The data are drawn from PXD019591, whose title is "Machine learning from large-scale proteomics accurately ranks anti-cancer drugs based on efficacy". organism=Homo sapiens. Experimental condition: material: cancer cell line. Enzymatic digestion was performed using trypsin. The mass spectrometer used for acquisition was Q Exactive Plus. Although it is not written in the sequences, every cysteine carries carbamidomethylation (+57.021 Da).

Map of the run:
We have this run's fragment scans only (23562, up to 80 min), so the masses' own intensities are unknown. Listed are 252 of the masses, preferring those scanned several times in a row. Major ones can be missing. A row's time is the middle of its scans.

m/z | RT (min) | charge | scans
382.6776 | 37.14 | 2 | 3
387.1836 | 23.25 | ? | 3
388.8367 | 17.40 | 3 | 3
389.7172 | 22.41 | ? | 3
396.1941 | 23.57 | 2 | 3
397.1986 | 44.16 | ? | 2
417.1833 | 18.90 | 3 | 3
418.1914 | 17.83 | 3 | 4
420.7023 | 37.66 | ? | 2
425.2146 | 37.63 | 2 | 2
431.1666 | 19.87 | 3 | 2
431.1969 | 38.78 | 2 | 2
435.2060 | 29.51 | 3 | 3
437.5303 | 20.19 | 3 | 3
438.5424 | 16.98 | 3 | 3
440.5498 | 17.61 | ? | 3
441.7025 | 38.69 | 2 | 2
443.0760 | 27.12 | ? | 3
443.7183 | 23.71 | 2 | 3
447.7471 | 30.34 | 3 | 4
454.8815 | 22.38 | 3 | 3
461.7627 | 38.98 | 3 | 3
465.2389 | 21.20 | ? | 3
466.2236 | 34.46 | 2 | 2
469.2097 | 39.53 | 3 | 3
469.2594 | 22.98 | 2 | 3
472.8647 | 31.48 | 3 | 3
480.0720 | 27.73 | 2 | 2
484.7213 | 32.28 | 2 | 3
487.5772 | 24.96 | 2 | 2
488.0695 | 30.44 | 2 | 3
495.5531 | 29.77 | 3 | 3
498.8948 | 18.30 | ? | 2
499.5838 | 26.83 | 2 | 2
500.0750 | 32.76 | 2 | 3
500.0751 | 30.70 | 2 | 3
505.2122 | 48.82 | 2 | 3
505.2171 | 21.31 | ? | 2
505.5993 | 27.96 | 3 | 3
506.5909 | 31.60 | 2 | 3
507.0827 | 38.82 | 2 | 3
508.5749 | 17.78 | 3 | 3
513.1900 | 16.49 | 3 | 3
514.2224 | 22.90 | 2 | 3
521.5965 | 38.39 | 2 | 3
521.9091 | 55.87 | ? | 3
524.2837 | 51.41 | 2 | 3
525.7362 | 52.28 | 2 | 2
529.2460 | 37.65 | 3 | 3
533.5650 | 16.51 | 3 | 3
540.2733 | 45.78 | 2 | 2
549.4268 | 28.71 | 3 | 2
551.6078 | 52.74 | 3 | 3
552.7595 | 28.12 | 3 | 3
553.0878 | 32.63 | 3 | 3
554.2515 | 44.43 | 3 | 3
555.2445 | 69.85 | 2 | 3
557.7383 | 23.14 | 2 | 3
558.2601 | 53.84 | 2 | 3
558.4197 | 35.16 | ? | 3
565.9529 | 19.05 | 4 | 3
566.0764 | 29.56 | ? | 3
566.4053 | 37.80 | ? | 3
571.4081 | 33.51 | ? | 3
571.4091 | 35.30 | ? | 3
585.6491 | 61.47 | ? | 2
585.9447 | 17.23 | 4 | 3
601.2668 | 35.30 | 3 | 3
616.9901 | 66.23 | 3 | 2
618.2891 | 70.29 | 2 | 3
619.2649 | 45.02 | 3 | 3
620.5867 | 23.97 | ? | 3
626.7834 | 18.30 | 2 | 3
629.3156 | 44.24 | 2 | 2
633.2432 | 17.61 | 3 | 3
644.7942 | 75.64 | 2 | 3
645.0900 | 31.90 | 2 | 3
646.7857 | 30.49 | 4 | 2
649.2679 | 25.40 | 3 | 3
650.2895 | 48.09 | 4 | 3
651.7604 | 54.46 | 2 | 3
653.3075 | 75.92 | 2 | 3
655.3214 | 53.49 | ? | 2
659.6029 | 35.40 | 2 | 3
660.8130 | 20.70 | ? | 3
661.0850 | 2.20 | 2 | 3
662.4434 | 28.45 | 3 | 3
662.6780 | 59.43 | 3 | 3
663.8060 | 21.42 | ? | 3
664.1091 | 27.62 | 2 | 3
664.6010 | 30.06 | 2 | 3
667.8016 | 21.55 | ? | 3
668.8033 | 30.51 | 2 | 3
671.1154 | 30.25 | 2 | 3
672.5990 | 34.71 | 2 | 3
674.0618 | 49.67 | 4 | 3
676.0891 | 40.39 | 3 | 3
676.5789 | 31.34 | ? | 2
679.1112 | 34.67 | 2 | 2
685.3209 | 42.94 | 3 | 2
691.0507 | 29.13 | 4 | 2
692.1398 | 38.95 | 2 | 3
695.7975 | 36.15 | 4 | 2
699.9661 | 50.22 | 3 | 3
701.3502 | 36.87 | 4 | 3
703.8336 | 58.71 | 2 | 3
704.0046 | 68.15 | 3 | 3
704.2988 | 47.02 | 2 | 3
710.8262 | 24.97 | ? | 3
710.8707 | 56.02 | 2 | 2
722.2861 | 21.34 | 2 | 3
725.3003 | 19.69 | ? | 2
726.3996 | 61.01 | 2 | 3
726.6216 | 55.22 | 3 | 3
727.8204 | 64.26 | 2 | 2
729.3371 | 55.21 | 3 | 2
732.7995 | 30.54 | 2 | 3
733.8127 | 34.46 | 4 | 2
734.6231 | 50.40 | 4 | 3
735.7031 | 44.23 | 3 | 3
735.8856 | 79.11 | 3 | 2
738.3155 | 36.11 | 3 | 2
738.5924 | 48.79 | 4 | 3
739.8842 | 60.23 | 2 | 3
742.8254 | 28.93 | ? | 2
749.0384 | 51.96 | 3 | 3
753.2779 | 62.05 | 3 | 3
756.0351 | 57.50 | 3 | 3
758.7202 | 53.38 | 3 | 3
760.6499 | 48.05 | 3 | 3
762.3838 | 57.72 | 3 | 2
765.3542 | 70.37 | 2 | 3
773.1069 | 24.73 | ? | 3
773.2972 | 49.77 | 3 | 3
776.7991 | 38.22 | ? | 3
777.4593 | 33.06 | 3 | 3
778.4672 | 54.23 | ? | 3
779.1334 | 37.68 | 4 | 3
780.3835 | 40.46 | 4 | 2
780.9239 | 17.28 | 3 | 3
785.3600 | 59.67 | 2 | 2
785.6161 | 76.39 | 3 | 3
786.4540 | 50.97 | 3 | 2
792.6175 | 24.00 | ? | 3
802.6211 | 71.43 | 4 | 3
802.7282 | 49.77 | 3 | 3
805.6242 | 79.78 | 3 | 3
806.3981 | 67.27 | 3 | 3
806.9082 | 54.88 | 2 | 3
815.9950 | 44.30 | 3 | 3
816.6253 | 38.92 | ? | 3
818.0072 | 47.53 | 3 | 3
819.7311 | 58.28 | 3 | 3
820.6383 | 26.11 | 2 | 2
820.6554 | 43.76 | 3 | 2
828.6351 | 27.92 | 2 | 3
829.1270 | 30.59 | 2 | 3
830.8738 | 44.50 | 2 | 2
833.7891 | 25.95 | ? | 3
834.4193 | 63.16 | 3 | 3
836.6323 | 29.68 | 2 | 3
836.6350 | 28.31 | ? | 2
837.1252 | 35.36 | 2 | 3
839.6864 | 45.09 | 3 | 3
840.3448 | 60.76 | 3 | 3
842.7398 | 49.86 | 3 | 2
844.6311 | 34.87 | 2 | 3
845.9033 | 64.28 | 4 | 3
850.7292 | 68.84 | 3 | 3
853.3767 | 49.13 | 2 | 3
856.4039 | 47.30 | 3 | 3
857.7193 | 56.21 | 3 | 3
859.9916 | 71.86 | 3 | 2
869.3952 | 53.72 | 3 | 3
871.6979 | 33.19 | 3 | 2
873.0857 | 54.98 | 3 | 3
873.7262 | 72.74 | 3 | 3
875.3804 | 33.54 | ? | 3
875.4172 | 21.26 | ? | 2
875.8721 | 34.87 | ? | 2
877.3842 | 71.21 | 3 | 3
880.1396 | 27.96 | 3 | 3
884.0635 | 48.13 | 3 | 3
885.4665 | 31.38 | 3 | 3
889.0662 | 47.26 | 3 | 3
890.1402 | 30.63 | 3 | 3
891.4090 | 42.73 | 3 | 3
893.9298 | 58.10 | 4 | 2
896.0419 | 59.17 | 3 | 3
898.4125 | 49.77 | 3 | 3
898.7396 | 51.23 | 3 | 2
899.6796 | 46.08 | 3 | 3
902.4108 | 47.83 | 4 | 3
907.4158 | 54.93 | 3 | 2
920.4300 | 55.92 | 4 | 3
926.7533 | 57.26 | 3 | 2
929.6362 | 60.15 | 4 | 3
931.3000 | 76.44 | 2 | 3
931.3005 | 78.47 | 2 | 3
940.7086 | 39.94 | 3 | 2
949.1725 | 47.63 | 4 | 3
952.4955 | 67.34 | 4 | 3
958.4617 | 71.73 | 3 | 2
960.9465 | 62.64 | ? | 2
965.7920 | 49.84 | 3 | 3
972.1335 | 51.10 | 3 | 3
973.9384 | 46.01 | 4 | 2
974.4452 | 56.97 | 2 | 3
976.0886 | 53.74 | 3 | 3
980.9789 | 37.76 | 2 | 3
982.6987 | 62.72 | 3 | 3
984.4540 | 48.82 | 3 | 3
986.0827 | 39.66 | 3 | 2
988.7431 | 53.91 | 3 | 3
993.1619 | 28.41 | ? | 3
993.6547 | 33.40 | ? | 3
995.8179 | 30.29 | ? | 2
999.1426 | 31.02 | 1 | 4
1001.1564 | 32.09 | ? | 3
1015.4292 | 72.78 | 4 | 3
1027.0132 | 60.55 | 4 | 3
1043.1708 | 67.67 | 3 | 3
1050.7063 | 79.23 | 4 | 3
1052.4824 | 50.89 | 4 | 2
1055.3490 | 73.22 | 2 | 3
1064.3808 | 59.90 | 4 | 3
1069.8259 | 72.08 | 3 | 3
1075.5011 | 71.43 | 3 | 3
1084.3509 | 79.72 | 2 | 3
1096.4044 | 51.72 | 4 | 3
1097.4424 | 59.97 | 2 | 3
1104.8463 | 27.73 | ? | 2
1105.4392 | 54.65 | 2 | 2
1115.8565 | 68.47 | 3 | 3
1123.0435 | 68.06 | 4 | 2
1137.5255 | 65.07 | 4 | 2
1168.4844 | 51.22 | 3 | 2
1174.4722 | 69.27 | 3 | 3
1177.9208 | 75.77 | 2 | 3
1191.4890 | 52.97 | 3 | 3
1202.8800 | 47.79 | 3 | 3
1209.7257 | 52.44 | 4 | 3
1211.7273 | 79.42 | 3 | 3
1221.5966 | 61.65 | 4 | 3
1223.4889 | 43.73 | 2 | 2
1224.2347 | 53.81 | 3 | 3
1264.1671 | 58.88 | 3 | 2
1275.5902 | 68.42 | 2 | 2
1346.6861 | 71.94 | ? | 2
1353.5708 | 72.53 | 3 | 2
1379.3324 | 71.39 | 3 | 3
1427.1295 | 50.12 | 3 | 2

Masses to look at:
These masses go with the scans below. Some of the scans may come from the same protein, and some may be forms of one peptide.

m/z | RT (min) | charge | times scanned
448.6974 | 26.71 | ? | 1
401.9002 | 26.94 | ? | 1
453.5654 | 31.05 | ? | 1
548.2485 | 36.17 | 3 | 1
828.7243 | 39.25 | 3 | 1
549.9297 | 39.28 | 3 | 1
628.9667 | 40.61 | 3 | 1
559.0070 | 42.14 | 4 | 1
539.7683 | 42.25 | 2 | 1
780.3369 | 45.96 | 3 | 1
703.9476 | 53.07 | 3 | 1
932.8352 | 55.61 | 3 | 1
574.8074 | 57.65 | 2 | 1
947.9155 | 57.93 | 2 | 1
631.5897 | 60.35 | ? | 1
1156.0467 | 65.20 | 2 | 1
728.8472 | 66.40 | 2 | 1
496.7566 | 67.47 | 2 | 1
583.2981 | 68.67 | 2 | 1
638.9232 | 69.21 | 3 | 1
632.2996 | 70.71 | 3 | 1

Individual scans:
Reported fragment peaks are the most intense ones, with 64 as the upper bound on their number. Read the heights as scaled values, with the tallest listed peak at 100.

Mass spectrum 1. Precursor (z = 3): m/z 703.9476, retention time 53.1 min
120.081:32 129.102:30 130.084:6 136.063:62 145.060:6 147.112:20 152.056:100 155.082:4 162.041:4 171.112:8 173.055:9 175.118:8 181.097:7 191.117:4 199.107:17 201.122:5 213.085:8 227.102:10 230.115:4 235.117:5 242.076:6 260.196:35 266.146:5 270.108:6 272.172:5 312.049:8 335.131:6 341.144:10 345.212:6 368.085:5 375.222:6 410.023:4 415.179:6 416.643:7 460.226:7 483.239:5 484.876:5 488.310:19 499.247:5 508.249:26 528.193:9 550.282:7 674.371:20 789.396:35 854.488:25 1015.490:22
Labelled peaks: 147.11 (y1 +K) | 260.20 (y2 +L) | 375.22 (y3 +D) | 488.31 (y4 +I) | 674.37 (y6 +AD) | 789.40 (y7 +D) | 1015.49 (y9 +PE) | 508.25 (y9 2+) | 173.06 (b2 +DG) | 129.10 (y1-H2O) | 130.08 (y1-NH3) | 499.25 (y9-H2O 2+) | 242.08 (b3-H2O) | 145.06 (a2) | 415.18 (int(DADI)) | 528.19 (int(PEDAD)) | 120.08 (F immonium)
First choice: DGSGDS(ph)HPDFPEDADIDLK
Confidence in the match: 0.50
Could also be: DGS(ph)GDSHPDFPEDADIDLK (confidence 0.35)
Same sequence; the site is what is uncertain.

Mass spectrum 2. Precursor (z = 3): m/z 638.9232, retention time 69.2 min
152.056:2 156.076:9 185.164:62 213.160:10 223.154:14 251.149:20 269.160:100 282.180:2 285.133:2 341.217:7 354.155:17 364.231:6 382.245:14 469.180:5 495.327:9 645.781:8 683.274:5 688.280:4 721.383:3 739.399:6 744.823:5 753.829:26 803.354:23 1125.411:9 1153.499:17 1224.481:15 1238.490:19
Labelled peaks: 269.16 (y2 +HI) | 382.25 (y3 +L) | 495.33 (y4 +L) | 739.40 (y6 +ED) | 213.16 (b2 +LV) | 251.15 (y2-H2O) | 364.23 (y3-H2O) | 721.38 (y6-H2O) | 1153.50 (y10-H3PO4) | 645.78 (y11-H3PO4 2+) | 282.18 (b3-H3PO4) | 185.16 (a2) | 285.13 (int(FH))
First choice: LVS(ph)FHDDS(ph)DEDLLHI
Confidence in the match: 0.99

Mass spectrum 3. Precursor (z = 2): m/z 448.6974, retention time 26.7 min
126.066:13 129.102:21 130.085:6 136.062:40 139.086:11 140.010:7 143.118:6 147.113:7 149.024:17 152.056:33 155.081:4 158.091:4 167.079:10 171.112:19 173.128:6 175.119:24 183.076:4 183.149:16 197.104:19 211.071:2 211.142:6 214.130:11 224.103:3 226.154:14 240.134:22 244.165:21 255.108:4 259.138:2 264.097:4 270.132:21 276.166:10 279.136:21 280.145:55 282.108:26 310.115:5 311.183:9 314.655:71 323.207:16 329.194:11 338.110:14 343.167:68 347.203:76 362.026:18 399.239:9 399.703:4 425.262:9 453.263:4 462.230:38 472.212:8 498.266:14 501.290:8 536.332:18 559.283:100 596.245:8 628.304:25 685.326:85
Labelled peaks: 175.12 (y1 +R) | 276.17 (y2 +T) | 347.20 (y3 +A) | 462.23 (y4 +D) | 559.28 (y5 +P) | 280.15 (y5 2+) | 171.11 (b2 +LG) | 338.11 (b3 +S(ph)) | 158.09 (y1-NH3) | 259.14 (y2-NH3) | 329.19 (y3-H2O) | 628.30 (y6-H3PO4) | 314.66 (y6-H3PO4 2+) | 685.33 (y7-H3PO4) | 343.17 (y7-H3PO4 2+) | 240.13 (b3-H3PO4) | 143.12 (a2) | 310.12 (a3)
First choice: LGS(ph)PDATR
Confidence in the match: 0.99

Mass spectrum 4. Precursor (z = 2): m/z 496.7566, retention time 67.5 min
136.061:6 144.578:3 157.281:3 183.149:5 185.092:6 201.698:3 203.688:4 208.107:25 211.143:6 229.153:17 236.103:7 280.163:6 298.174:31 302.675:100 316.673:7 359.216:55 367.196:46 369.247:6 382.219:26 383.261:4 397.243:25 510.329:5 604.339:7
Labelled peaks: 229.15 (y2 +PL) | 211.14 (b2 +IP) | 298.17 (b3 +S) | 510.33 (b5 +IV) | 280.16 (b3-H2O) | 183.15 (a2)
First choice: IPSIVSS(ph)PL
Confidence in the match: 0.85
Could also be: IPSIVS(ph)SPL (confidence 0.15)
Same sequence; the site is what is uncertain.

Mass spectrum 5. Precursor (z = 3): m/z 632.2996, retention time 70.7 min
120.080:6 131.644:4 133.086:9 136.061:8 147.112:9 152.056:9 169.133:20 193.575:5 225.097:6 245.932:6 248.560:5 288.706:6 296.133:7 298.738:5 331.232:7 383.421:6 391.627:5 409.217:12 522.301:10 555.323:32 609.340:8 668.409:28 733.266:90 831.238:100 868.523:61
Labelled peaks: 147.11 (y1 +K) | 331.23 (y3 +AL) | 555.32 (y5 +SH) | 668.41 (y6 +I) | 868.52 (y8 +SL) | 831.24 (b6) | 733.27 (b6-H3PO4) | 225.10 (int(SH)) | 296.13 (int(SHA)) | 409.22 (int(ISHA))
First choice: (pyro)-QNS(ph)HWDPVSLISHALK
Confidence in the match: 0.90

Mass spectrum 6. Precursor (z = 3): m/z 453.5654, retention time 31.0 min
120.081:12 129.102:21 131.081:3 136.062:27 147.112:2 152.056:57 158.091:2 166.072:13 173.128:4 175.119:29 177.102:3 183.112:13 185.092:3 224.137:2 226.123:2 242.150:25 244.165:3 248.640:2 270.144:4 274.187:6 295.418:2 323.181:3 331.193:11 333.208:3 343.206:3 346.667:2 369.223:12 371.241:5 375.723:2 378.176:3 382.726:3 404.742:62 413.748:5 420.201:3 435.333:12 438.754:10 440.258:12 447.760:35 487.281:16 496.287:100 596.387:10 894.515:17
Labelled peaks: 175.12 (y1 +R) | 274.19 (y2 +V) | 371.24 (y3 +P) | 596.39 (y5 +PK) | 894.52 (y8 +PNS) | 447.76 (y8 2+) | 496.29 (y9 2+ +P) | 331.19 (y9 3+) | 158.09 (y1-NH3) | 333.21 (y6-H2O 2+) | 438.75 (y8-H2O 2+) | 487.28 (y9-H2O 2+) | 270.14 (b3-H3PO4) | 185.09 (int(SP))
First choice: SS(ph)LPPNSPKPVR
Confidence in the match: 0.50
Could also be: S(ph)SLPPNSPKPVR (confidence 0.45)
Same sequence; the site is what is uncertain.

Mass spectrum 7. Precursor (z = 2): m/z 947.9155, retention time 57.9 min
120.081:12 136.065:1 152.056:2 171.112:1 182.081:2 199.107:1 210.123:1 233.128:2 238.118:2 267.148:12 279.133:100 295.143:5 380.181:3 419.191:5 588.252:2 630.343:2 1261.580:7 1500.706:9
Labelled peaks: 182.08 (y1 +Y) | 279.13 (y2 +P) | 380.18 (y3 +T) | 295.14 (b2 +FF) | 419.19 (y4-H2O) | 1261.58 (b12-H3PO4) | 267.15 (a2) | 171.11 (int(TP-CO)) | 199.11 (int(TP)) | 120.08 (F immonium)
First choice: FFSSETTAAHS(ph)LVGTPY
Confidence in the match: 0.35
Could also be: FFSS(ph)ETTAAHSLVGTPY (confidence 0.20); FFS(ph)SETTAAHSLVGTPY (confidence 0.15); FFSSET(ph)TAAHSLVGTPY (confidence 0.10)
Same sequence; the site is what is uncertain.

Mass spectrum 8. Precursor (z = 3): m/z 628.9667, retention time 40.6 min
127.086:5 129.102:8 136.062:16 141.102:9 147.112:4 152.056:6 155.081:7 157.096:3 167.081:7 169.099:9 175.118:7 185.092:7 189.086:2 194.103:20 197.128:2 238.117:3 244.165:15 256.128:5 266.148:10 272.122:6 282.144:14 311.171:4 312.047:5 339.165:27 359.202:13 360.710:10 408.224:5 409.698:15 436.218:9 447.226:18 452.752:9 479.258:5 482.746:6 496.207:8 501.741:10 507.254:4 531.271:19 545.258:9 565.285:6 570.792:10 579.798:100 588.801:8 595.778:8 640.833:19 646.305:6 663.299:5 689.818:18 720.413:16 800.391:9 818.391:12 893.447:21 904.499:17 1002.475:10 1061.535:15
Labelled peaks: 147.11 (y1 +K) | 244.17 (y2 +P) | 818.39 (y7) | 409.70 (y7 2+) | 1002.48 (y9 +PS) | 501.74 (y9 2+) | 545.26 (y10 2+ +S) | 595.78 (y11 2+ +T) | 646.31 (y12 2+ +T) | 689.82 (y13 2+ +S) | 282.14 (b3 +(pyro)-QGL) | 339.17 (b4 +G) | 436.22 (b5 +P) | 507.25 (b6 +A) | 129.10 (y1-H2O) | 157.10 (y3-H3PO4 2+) | 720.41 (y7-H3PO4) | 360.71 (y7-H3PO4 2+) | 904.50 (y9-H3PO4) | 452.75 (y9-H3PO4 2+) | 640.83 (y13-H3PO4 2+) | 311.17 (a4) | 408.22 (a5) | 479.26 (a6) | 238.12 (int(PAS-H2O)) | 256.13 (int(PAS)) | 272.12 (int(SPS))
First choice: (pyro)-QGLGPASTTSPSPGPRS(ph)PK
Confidence in the match: 0.99

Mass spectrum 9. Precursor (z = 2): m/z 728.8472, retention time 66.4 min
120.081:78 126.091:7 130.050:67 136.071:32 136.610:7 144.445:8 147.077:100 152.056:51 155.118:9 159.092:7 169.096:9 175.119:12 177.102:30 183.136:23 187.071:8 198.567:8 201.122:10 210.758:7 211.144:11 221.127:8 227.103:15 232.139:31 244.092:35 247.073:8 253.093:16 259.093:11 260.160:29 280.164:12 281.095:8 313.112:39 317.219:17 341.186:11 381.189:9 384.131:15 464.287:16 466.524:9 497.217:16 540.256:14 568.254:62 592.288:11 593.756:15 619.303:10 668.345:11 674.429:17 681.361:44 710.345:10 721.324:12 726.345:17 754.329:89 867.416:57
Labelled peaks: 147.08 (y1 +Q) | 260.16 (y2 +L) | 253.09 (b2 +HD) | 384.13 (b3 +M) | 497.22 (b4 +L) | 568.25 (b5 +A) | 754.33 (b6 +W) | 867.42 (b7 +I) | 130.05 (y1-NH3) | 540.26 (a5) | 159.09 (W immonium)
First choice: HDMLAWINESLQ
Confidence in the match: 0.99

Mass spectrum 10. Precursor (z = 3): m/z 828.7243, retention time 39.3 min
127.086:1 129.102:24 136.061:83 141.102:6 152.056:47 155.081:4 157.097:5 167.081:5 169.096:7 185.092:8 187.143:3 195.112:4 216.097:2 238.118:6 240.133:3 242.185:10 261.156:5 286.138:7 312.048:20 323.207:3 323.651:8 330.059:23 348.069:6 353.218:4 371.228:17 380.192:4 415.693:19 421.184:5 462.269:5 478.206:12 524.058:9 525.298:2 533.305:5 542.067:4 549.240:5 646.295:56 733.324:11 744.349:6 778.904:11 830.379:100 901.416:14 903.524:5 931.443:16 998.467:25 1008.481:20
Labelled peaks: 261.16 (y3 +GGK) | 421.18 (y4 +C) | 478.21 (y5 +G) | 549.24 (y6 +A) | 646.30 (y7 +P) | 323.65 (y7 2+) | 733.32 (y8 +S) | 830.38 (y9 +P) | 415.69 (y9 2+) | 901.42 (y10 +A) | 998.47 (y11 +P) | 242.19 (b2 +LK) | 371.23 (b3 +E) | 525.30 (b5 +PG) | 903.52 (b9) | 129.10 (y1-H2O) | 931.44 (y21-H3PO4 2+) | 1008.48 (y23-H3PO4 2+) | 353.22 (b3-H2O) | 778.90 (b17-H3PO4 2+) | 127.09 (int(PG-CO)) | 141.10 (int(PA-CO)) | 155.08 (int(PG)) | 157.10 (int(PS-CO)) | 167.08 (int(PS-H2O)) | 169.10 (int(PA)) | 185.09 (int(PS)) | 195.11 (int(PP)) | 216.10 (int(SQ)) | 462.27 (int(PGPPL)) | 533.31 (int(PGPPLA))
First choice: LKEPGPPLASSQGGS(ph)PAPSPAGCGGK
Confidence in the match: 0.80
Could also be: LKEPGPPLASS(ph)QGGSPAPSPAGCGGK (confidence 0.10); LKEPGPPLAS(ph)SQGGSPAPSPAGCGGK (confidence 0.05)
Same sequence; the site is what is uncertain.

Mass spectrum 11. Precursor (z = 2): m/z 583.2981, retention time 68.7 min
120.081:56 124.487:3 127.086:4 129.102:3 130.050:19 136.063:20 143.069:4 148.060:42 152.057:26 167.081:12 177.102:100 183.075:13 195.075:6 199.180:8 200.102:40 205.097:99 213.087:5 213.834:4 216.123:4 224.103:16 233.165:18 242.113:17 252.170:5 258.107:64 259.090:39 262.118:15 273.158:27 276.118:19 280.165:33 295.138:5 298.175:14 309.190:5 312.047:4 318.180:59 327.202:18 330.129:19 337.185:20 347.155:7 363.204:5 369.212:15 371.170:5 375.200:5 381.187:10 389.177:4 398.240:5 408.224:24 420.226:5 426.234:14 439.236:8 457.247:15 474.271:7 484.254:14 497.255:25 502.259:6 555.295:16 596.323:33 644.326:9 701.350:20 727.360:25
Labelled peaks: 148.06 (y1 +E) | 276.12 (y2 +Q) | 347.16 (y3 +A) | 644.33 (y6 +PSL) | 701.35 (y7 +G) | 205.10 (b2 +GF) | 318.18 (b3 +L) | 130.05 (y1-H2O) | 258.11 (y2-H2O) | 259.09 (y2-NH3) | 330.13 (y3-NH3) | 177.10 (a2) | 200.10 (int(AQ)) | 224.10 (int(GPS-H2O)) | 242.11 (int(GPS)) | 280.17 (int(PSL-H2O)) | 298.18 (int(PSL)) | 369.21 (int(PSLA)) | 408.22 (int(FLF)) | 120.08 (F immonium)
First choice: GFLFGPSLAQE
Confidence in the match: 0.99

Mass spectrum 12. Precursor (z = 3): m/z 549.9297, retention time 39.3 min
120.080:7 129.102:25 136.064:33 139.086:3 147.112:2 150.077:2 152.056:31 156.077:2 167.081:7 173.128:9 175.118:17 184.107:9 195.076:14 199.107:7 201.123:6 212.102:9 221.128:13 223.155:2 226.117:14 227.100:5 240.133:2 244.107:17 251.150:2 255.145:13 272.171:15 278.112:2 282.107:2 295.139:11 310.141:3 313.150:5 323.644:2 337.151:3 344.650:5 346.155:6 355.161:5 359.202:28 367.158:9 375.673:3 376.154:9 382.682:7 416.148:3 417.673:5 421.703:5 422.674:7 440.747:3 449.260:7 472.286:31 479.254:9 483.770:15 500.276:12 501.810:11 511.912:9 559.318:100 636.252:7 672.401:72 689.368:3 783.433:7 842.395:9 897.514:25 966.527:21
Labelled peaks: 175.12 (y1 +R) | 272.17 (y2 +P) | 359.20 (y3 +S) | 472.29 (y4 +L) | 559.32 (y5 +S) | 672.40 (y6 +L) | 897.51 (y8 +PQ) | 449.26 (y8 2+) | 511.91 (y13 3+) | 212.10 (b2 +NP) | 255.15 (y2-NH3) | 783.43 (y7-NH3) | 440.75 (y8-NH3 2+) | 966.53 (y9-H3PO4) | 483.77 (y9-H3PO4 2+) | 195.08 (b2-NH3) | 375.67 (b7-H3PO4 2+) | 416.15 (b7-NH3 2+) | 184.11 (a2) | 313.15 (a3) | 173.13 (int(LS-CO)) | 199.11 (int(PE-CO)) | 201.12 (int(LS)) | 226.12 (int(PQ)) | 227.10 (int(PE))
First choice: NPEDKS(ph)PQLSLSPR
Confidence in the match: 0.99

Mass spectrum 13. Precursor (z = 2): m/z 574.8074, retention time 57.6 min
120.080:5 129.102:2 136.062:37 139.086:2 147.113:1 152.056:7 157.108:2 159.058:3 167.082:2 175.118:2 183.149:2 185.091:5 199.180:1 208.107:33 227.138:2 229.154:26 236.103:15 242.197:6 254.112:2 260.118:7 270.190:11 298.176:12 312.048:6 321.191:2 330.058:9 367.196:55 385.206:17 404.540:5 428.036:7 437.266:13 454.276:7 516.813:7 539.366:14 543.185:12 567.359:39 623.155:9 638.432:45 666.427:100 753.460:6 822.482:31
Compared with scan 4, the neutral mass is about 156.10 Da heavier. Shared peaks include scan 4's y2. Shifted by that mass: that scan's b3 to 454.28 (b4 here), b5 to 666.43 (b6 here).
Labelled peaks: 229.15 (y2 +PL) | 270.19 (b2 +RI) | 454.28 (b4 +PS) | 567.36 (b5 +I) | 666.43 (b6 +V) | 753.46 (b7 +S) | 298.18 (y3-H3PO4) | 385.21 (y4-H3PO4) | 822.48 (b8-H3PO4) | 242.20 (a2) | 539.37 (a5) | 638.43 (a6) | 167.08 (int(PS-H2O)) | 185.09 (int(PS))
First choice: RIPSIVSS(ph)PL
Confidence in the match: 0.99

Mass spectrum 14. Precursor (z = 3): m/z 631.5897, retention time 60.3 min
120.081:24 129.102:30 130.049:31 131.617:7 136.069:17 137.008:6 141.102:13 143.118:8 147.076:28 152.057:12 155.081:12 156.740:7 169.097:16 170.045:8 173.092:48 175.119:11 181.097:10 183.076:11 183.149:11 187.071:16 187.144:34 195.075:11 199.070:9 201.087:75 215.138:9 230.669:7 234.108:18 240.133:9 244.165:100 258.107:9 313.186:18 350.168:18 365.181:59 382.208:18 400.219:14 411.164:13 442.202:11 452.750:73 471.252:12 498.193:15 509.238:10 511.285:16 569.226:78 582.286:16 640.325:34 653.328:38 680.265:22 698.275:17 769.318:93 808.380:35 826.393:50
Labelled peaks: 244.17 (y2 +PK) | 411.16 (y3 +S(ph)) | 498.19 (y4 +S) | 569.23 (y5 +A) | 698.28 (y6 +E) | 769.32 (y7 +A) | 129.10 (y1-H2O) | 313.19 (y3-H3PO4) | 400.22 (y4-H3PO4) | 471.25 (y5-H3PO4) | 680.27 (y6-H2O) | 511.29 (b6-H3PO4) | 640.33 (b7-H3PO4) | 826.39 (b9-H3PO4) | 258.11 (int(GEA))
First choice: ASLGS(ph)LEGEAEAEASS(ph)PK
Confidence in the match: 0.55
Could also be: AS(ph)LGSLEGEAEAEASS(ph)PK (confidence 0.40)
Same sequence; the site is what is uncertain.

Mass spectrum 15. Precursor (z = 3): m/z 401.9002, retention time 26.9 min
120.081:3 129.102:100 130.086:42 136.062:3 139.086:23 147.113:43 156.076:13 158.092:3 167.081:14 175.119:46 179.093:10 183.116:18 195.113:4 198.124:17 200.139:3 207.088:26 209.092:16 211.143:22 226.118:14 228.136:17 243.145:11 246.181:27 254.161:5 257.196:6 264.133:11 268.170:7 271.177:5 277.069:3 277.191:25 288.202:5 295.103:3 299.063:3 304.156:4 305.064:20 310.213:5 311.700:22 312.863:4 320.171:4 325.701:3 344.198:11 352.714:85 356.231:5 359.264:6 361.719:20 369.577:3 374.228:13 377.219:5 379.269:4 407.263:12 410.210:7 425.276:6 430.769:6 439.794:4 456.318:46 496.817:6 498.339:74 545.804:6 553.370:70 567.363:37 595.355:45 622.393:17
Labelled peaks: 147.11 (y1 +K) | 246.18 (y2 +V) | 359.26 (y3 +L) | 456.32 (y4 +P) | 553.37 (y5 +P) | 277.19 (y5 2+) | 545.80 (y9 2+) | 228.14 (b2 +LN) | 356.23 (b3 +K) | 129.10 (y1-H2O) | 130.09 (y1-NH3) | 622.39 (y6-H3PO4) | 311.70 (y6-H3PO4 2+) | 439.79 (y8-H3PO4 2+) | 496.82 (y9-H3PO4 2+) | 325.70 (b6-H3PO4 2+) | 374.23 (b7-H3PO4 2+) | 430.77 (b8-H3PO4 2+) | 200.14 (a2) | 310.21 (int(PLV)) | 407.26 (int(PPLV))
First choice: LNKKS(ph)PPLVK
Confidence in the match: 0.99

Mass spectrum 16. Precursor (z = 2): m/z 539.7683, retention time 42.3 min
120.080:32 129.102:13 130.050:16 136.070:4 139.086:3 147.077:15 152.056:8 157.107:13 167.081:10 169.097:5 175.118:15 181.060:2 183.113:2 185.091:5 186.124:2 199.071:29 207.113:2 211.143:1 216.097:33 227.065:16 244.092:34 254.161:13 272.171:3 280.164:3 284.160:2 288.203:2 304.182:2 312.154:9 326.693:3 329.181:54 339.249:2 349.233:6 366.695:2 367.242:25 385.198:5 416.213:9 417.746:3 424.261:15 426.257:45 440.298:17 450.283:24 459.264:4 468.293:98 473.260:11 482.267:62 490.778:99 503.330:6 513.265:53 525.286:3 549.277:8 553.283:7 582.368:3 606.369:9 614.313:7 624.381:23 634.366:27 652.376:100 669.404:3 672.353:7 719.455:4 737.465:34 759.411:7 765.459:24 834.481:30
Labelled peaks: 147.08 (y1 +Q) | 254.16 (b2 +RP) | 367.24 (b3 +L) | 468.29 (b4 +T) | 652.38 (b6 +PS) | 326.69 (b6 2+) | 765.46 (b7 +L) | 130.05 (y1-NH3) | 216.10 (y2-H3PO4) | 329.18 (y3-H3PO4) | 416.21 (y4-H3PO4) | 513.27 (y5-H3PO4) | 614.31 (y6-H3PO4) | 349.23 (b3-H2O) | 450.28 (b4-H2O) | 634.37 (b6-H2O) | 834.48 (b8-H3PO4) | 417.75 (b8-H3PO4 2+) | 339.25 (a3) | 440.30 (a4) | 624.38 (a6) | 737.47 (a7) | 490.78 (p-H3PO4 2+) | 167.08 (int(PS-H2O)) | 185.09 (int(PS)) | 211.14 (int(PL))
First choice: RPLTPSLS(ph)Q
Confidence in the match: 0.99

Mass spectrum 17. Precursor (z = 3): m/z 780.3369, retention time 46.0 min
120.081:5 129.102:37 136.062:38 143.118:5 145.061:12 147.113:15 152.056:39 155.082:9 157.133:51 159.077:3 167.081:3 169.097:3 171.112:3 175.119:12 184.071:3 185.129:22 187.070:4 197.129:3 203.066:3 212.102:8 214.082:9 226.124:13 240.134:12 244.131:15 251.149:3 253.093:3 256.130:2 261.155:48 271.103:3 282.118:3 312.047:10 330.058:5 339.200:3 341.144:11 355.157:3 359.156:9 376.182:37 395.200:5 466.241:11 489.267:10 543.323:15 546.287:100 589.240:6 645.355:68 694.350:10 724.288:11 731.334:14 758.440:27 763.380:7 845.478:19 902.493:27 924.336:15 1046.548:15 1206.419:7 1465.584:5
Labelled peaks: 147.11 (y1 +K) | 261.16 (y2 +N) | 376.18 (y3 +D) | 489.27 (y4 +I) | 546.29 (y5 +G) | 645.36 (y6 +V) | 758.44 (y7 +L) | 845.48 (y8 +S) | 902.49 (y9 +G) | 1046.55 (y11 +GS) | 185.13 (b2 +AI) | 466.24 (b5 +SGH) | 694.35 (b7 +LD) | 1206.42 (b11) | 129.10 (y1-H2O) | 244.13 (y2-NH3) | 359.16 (y3-NH3) | 763.38 (b8-H3PO4) | 157.13 (a2) | 143.12 (int(GI-CO)) | 145.06 (int(SG)) | 171.11 (int(GI)) | 203.07 (int(DS)) | 251.15 (int(HL)) | 282.12 (int(SGH))
First choice: AISGHLDS(ph)DDDSGSGSLVGIDNK
Confidence in the match: 0.80
Could also be: AISGHLDSDDDS(ph)GSGSLVGIDNK (confidence 0.15)
Same sequence; the site is what is uncertain.

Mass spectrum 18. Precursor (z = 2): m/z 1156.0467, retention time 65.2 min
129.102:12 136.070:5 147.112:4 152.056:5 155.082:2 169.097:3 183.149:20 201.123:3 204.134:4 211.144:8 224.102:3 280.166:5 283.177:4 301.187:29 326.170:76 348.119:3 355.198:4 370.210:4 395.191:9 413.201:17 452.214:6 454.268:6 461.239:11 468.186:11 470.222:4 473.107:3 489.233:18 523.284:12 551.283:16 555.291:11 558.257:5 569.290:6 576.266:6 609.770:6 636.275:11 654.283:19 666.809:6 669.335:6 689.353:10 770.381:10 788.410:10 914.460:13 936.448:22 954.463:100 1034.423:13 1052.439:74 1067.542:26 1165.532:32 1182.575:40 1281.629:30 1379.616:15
Labelled peaks: 147.11 (y1 +K) | 204.13 (y2 +G) | 301.19 (y3 +P) | 468.19 (y4 +S(ph)) | 1052.44 (y10) | 1165.53 (y11 +L) | 1379.62 (y13 +VD) | 454.27 (b5) | 569.29 (b6 +D) | 283.18 (y3-H2O) | 370.21 (y4-H3PO4) | 555.29 (y6-H3PO4) | 669.34 (y7-H3PO4) | 770.38 (y8-H3PO4) | 954.46 (y10-H3PO4) | 1034.42 (y10-H2O) | 1067.54 (y11-H3PO4) | 1182.58 (y12-H3PO4) | 1281.63 (y13-H3PO4) | 551.28 (b6-H2O) | 914.46 (b9-H2O) | 129.10 (a2) | 155.08 (int(PG)) | 183.15 (int(PL-CO)) | 201.12 (int(SL)) | 211.14 (int(PL)) | 326.17 (int(PLD)) | 355.20 (int(GSPL)) | 413.20 (int(SPLD)) | 489.23 (int(PLDY)) | 576.27 (int(PLDYS)) | 689.35 (int(PLDYSL))
First choice: VGSPLDYSLVDLPSTNGQS(ph)PGK
Confidence in the match: 0.99

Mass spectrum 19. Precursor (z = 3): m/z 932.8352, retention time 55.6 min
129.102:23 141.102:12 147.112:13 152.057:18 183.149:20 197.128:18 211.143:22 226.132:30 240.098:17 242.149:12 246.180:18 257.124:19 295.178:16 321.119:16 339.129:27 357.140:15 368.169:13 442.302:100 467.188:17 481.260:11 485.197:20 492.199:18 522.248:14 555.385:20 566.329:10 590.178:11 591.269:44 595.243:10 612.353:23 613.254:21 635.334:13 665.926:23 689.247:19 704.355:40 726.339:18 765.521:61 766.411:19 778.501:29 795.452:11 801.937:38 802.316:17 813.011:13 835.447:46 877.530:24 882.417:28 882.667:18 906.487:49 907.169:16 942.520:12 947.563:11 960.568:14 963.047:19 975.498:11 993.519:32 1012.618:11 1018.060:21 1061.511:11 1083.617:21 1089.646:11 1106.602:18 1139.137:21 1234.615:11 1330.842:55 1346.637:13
Labelled peaks: 147.11 (y1 +K) | 246.18 (y2 +V) | 442.30 (y4 +PV) | 555.39 (y5 +L) | 765.52 (y7 +PI) | 1330.84 (y12) | 665.93 (y12 2+) | 778.50 (y14 2+ +PK) | 963.05 (y17 2+ +TTS(ph)) | 1083.62 (y19 2+ +LQ) | 129.10 (y1-H2O) | 813.01 (y15-H3PO4 2+) | 1018.06 (y18-H2O 2+) | 1139.14 (y20-NH3 2+) | 357.14 (b4-H2O) | 485.20 (b5-H2O) | 613.25 (b6-H2O) | 726.34 (b7-H2O) | 566.33 (int(PLVQQ))
First choice: EGSTQQLQTTS(ph)PKPLVQQPILPVVK
Confidence in the match: 0.85

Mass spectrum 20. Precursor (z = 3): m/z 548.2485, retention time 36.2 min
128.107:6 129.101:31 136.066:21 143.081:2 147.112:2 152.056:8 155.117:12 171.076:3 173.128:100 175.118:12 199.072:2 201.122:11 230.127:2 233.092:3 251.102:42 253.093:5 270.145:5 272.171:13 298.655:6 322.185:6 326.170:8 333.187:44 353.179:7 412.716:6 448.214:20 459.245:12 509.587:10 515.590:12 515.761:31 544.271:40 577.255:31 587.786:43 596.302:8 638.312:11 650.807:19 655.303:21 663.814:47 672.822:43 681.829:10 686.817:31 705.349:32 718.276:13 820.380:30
Labelled peaks: 175.12 (y1 +R) | 333.19 (y3 +TG) | 448.21 (y4 +D) | 577.26 (y5 +E) | 705.35 (y6 +K) | 353.18 (y6 2+) | 820.38 (y7 +D) | 515.76 (y9 2+ +PL) | 544.27 (y10 2+ +G) | 587.79 (y11 2+ +S) | 638.31 (y12 2+ +T) | 201.12 (b2 +SI) | 672.82 (y13-H3PO4 2+) | 270.15 (b3-H3PO4) | 173.13 (a2) | 515.59 (p-H3PO4 3+) | 326.17 (int(PLD))
First choice: SIS(ph)TSGPLDKEDTGR
Confidence in the match: 0.95

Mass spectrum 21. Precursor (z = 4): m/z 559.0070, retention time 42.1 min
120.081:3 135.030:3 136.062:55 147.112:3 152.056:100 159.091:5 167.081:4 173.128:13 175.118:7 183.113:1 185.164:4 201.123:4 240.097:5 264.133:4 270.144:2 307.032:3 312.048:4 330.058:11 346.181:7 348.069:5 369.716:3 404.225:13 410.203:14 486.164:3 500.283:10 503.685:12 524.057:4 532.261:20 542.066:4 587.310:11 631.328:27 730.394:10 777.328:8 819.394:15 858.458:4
Labelled peaks: 175.12 (y1 +R) | 346.18 (y3 +GN) | 532.26 (y4 +W) | 631.33 (y5 +V) | 730.39 (y6 +V) | 858.46 (y7 +Q) | 503.69 (b8 2+) | 159.09 (W immonium)
First choice: HKS(ph)DNETNLQQQVVWGNR
Confidence in the match: 0.60
Could also be: HKSDNET(ph)NLQQQVVWGNR (confidence 0.30)
Same sequence; the site is what is uncertain.

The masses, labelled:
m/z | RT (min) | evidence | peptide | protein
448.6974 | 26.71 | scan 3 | LGS(ph)PDATR | RGS14
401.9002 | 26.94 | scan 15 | LNKKS(ph)PPLVK | DENND4A
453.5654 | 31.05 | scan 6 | SS(ph)LPPNSPKPVR (site uncertain) | DENND4A
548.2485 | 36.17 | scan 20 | SIS(ph)TSGPLDKEDTGR | DENND4A
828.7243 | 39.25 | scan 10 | LKEPGPPLASSQGGS(ph)PAPSPAGCGGK (site uncertain) | MSL1
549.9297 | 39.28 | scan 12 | NPEDKS(ph)PQLSLSPR | WIZ
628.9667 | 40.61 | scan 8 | (pyro)-QGLGPASTTSPSPGPRS(ph)PK | ARHGAP4
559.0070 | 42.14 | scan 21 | HKS(ph)DNETNLQQQVVWGNR (site uncertain) | DENND4A
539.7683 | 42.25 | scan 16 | RPLTPSLS(ph)Q | CCDC88B
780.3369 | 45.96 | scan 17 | AISGHLDS(ph)DDDSGSGSLVGIDNK (site uncertain) | TSC22D4
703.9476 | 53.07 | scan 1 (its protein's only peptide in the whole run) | DGSGDS(ph)HPDFPEDADIDLK (site uncertain) | PPID (rests on one peptide)
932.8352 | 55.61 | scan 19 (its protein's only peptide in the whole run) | EGSTQQLQTTS(ph)PKPLVQQPILPVVK | RBM26 (rests on one peptide)
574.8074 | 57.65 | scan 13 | RIPSIVSS(ph)PL | NUP153
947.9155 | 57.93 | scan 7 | FFSSETTAAHS(ph)LVGTPY (only a guess) | NEK6, if the peptide is right
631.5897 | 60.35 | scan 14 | ASLGS(ph)LEGEAEAEASS(ph)PK (site uncertain) | AHNAK
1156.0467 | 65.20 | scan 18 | VGSPLDYSLVDLPSTNGQS(ph)PGK | RSF1
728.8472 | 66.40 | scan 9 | HDMLAWINESLQ | MAPRE1
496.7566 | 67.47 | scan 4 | IPSIVSS(ph)PL (site uncertain) | NUP153
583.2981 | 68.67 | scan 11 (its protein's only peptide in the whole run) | GFLFGPSLAQE | APRT (rests on one peptide)
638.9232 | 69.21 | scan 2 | LVS(ph)FHDDS(ph)DEDLLHI | IGF2R
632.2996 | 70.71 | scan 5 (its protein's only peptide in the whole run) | (pyro)-QNS(ph)HWDPVSLISHALK | MTFR2 (rests on one peptide)

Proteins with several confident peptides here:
- Scans 4 and 13: 2 peptides of Nuclear pore complex protein Nup153 (NUP153, P49790). These scans cover residues 327-336 of its 1475 residues.
- Scans 6, 15, 20 and 21: 4 peptides of C-myc promoter-binding protein (DENND4A, Q7Z401). These scans cover residues 1013-1030, 1236-1245, 1250-1261 and 1587-1601 of its 1863 residues.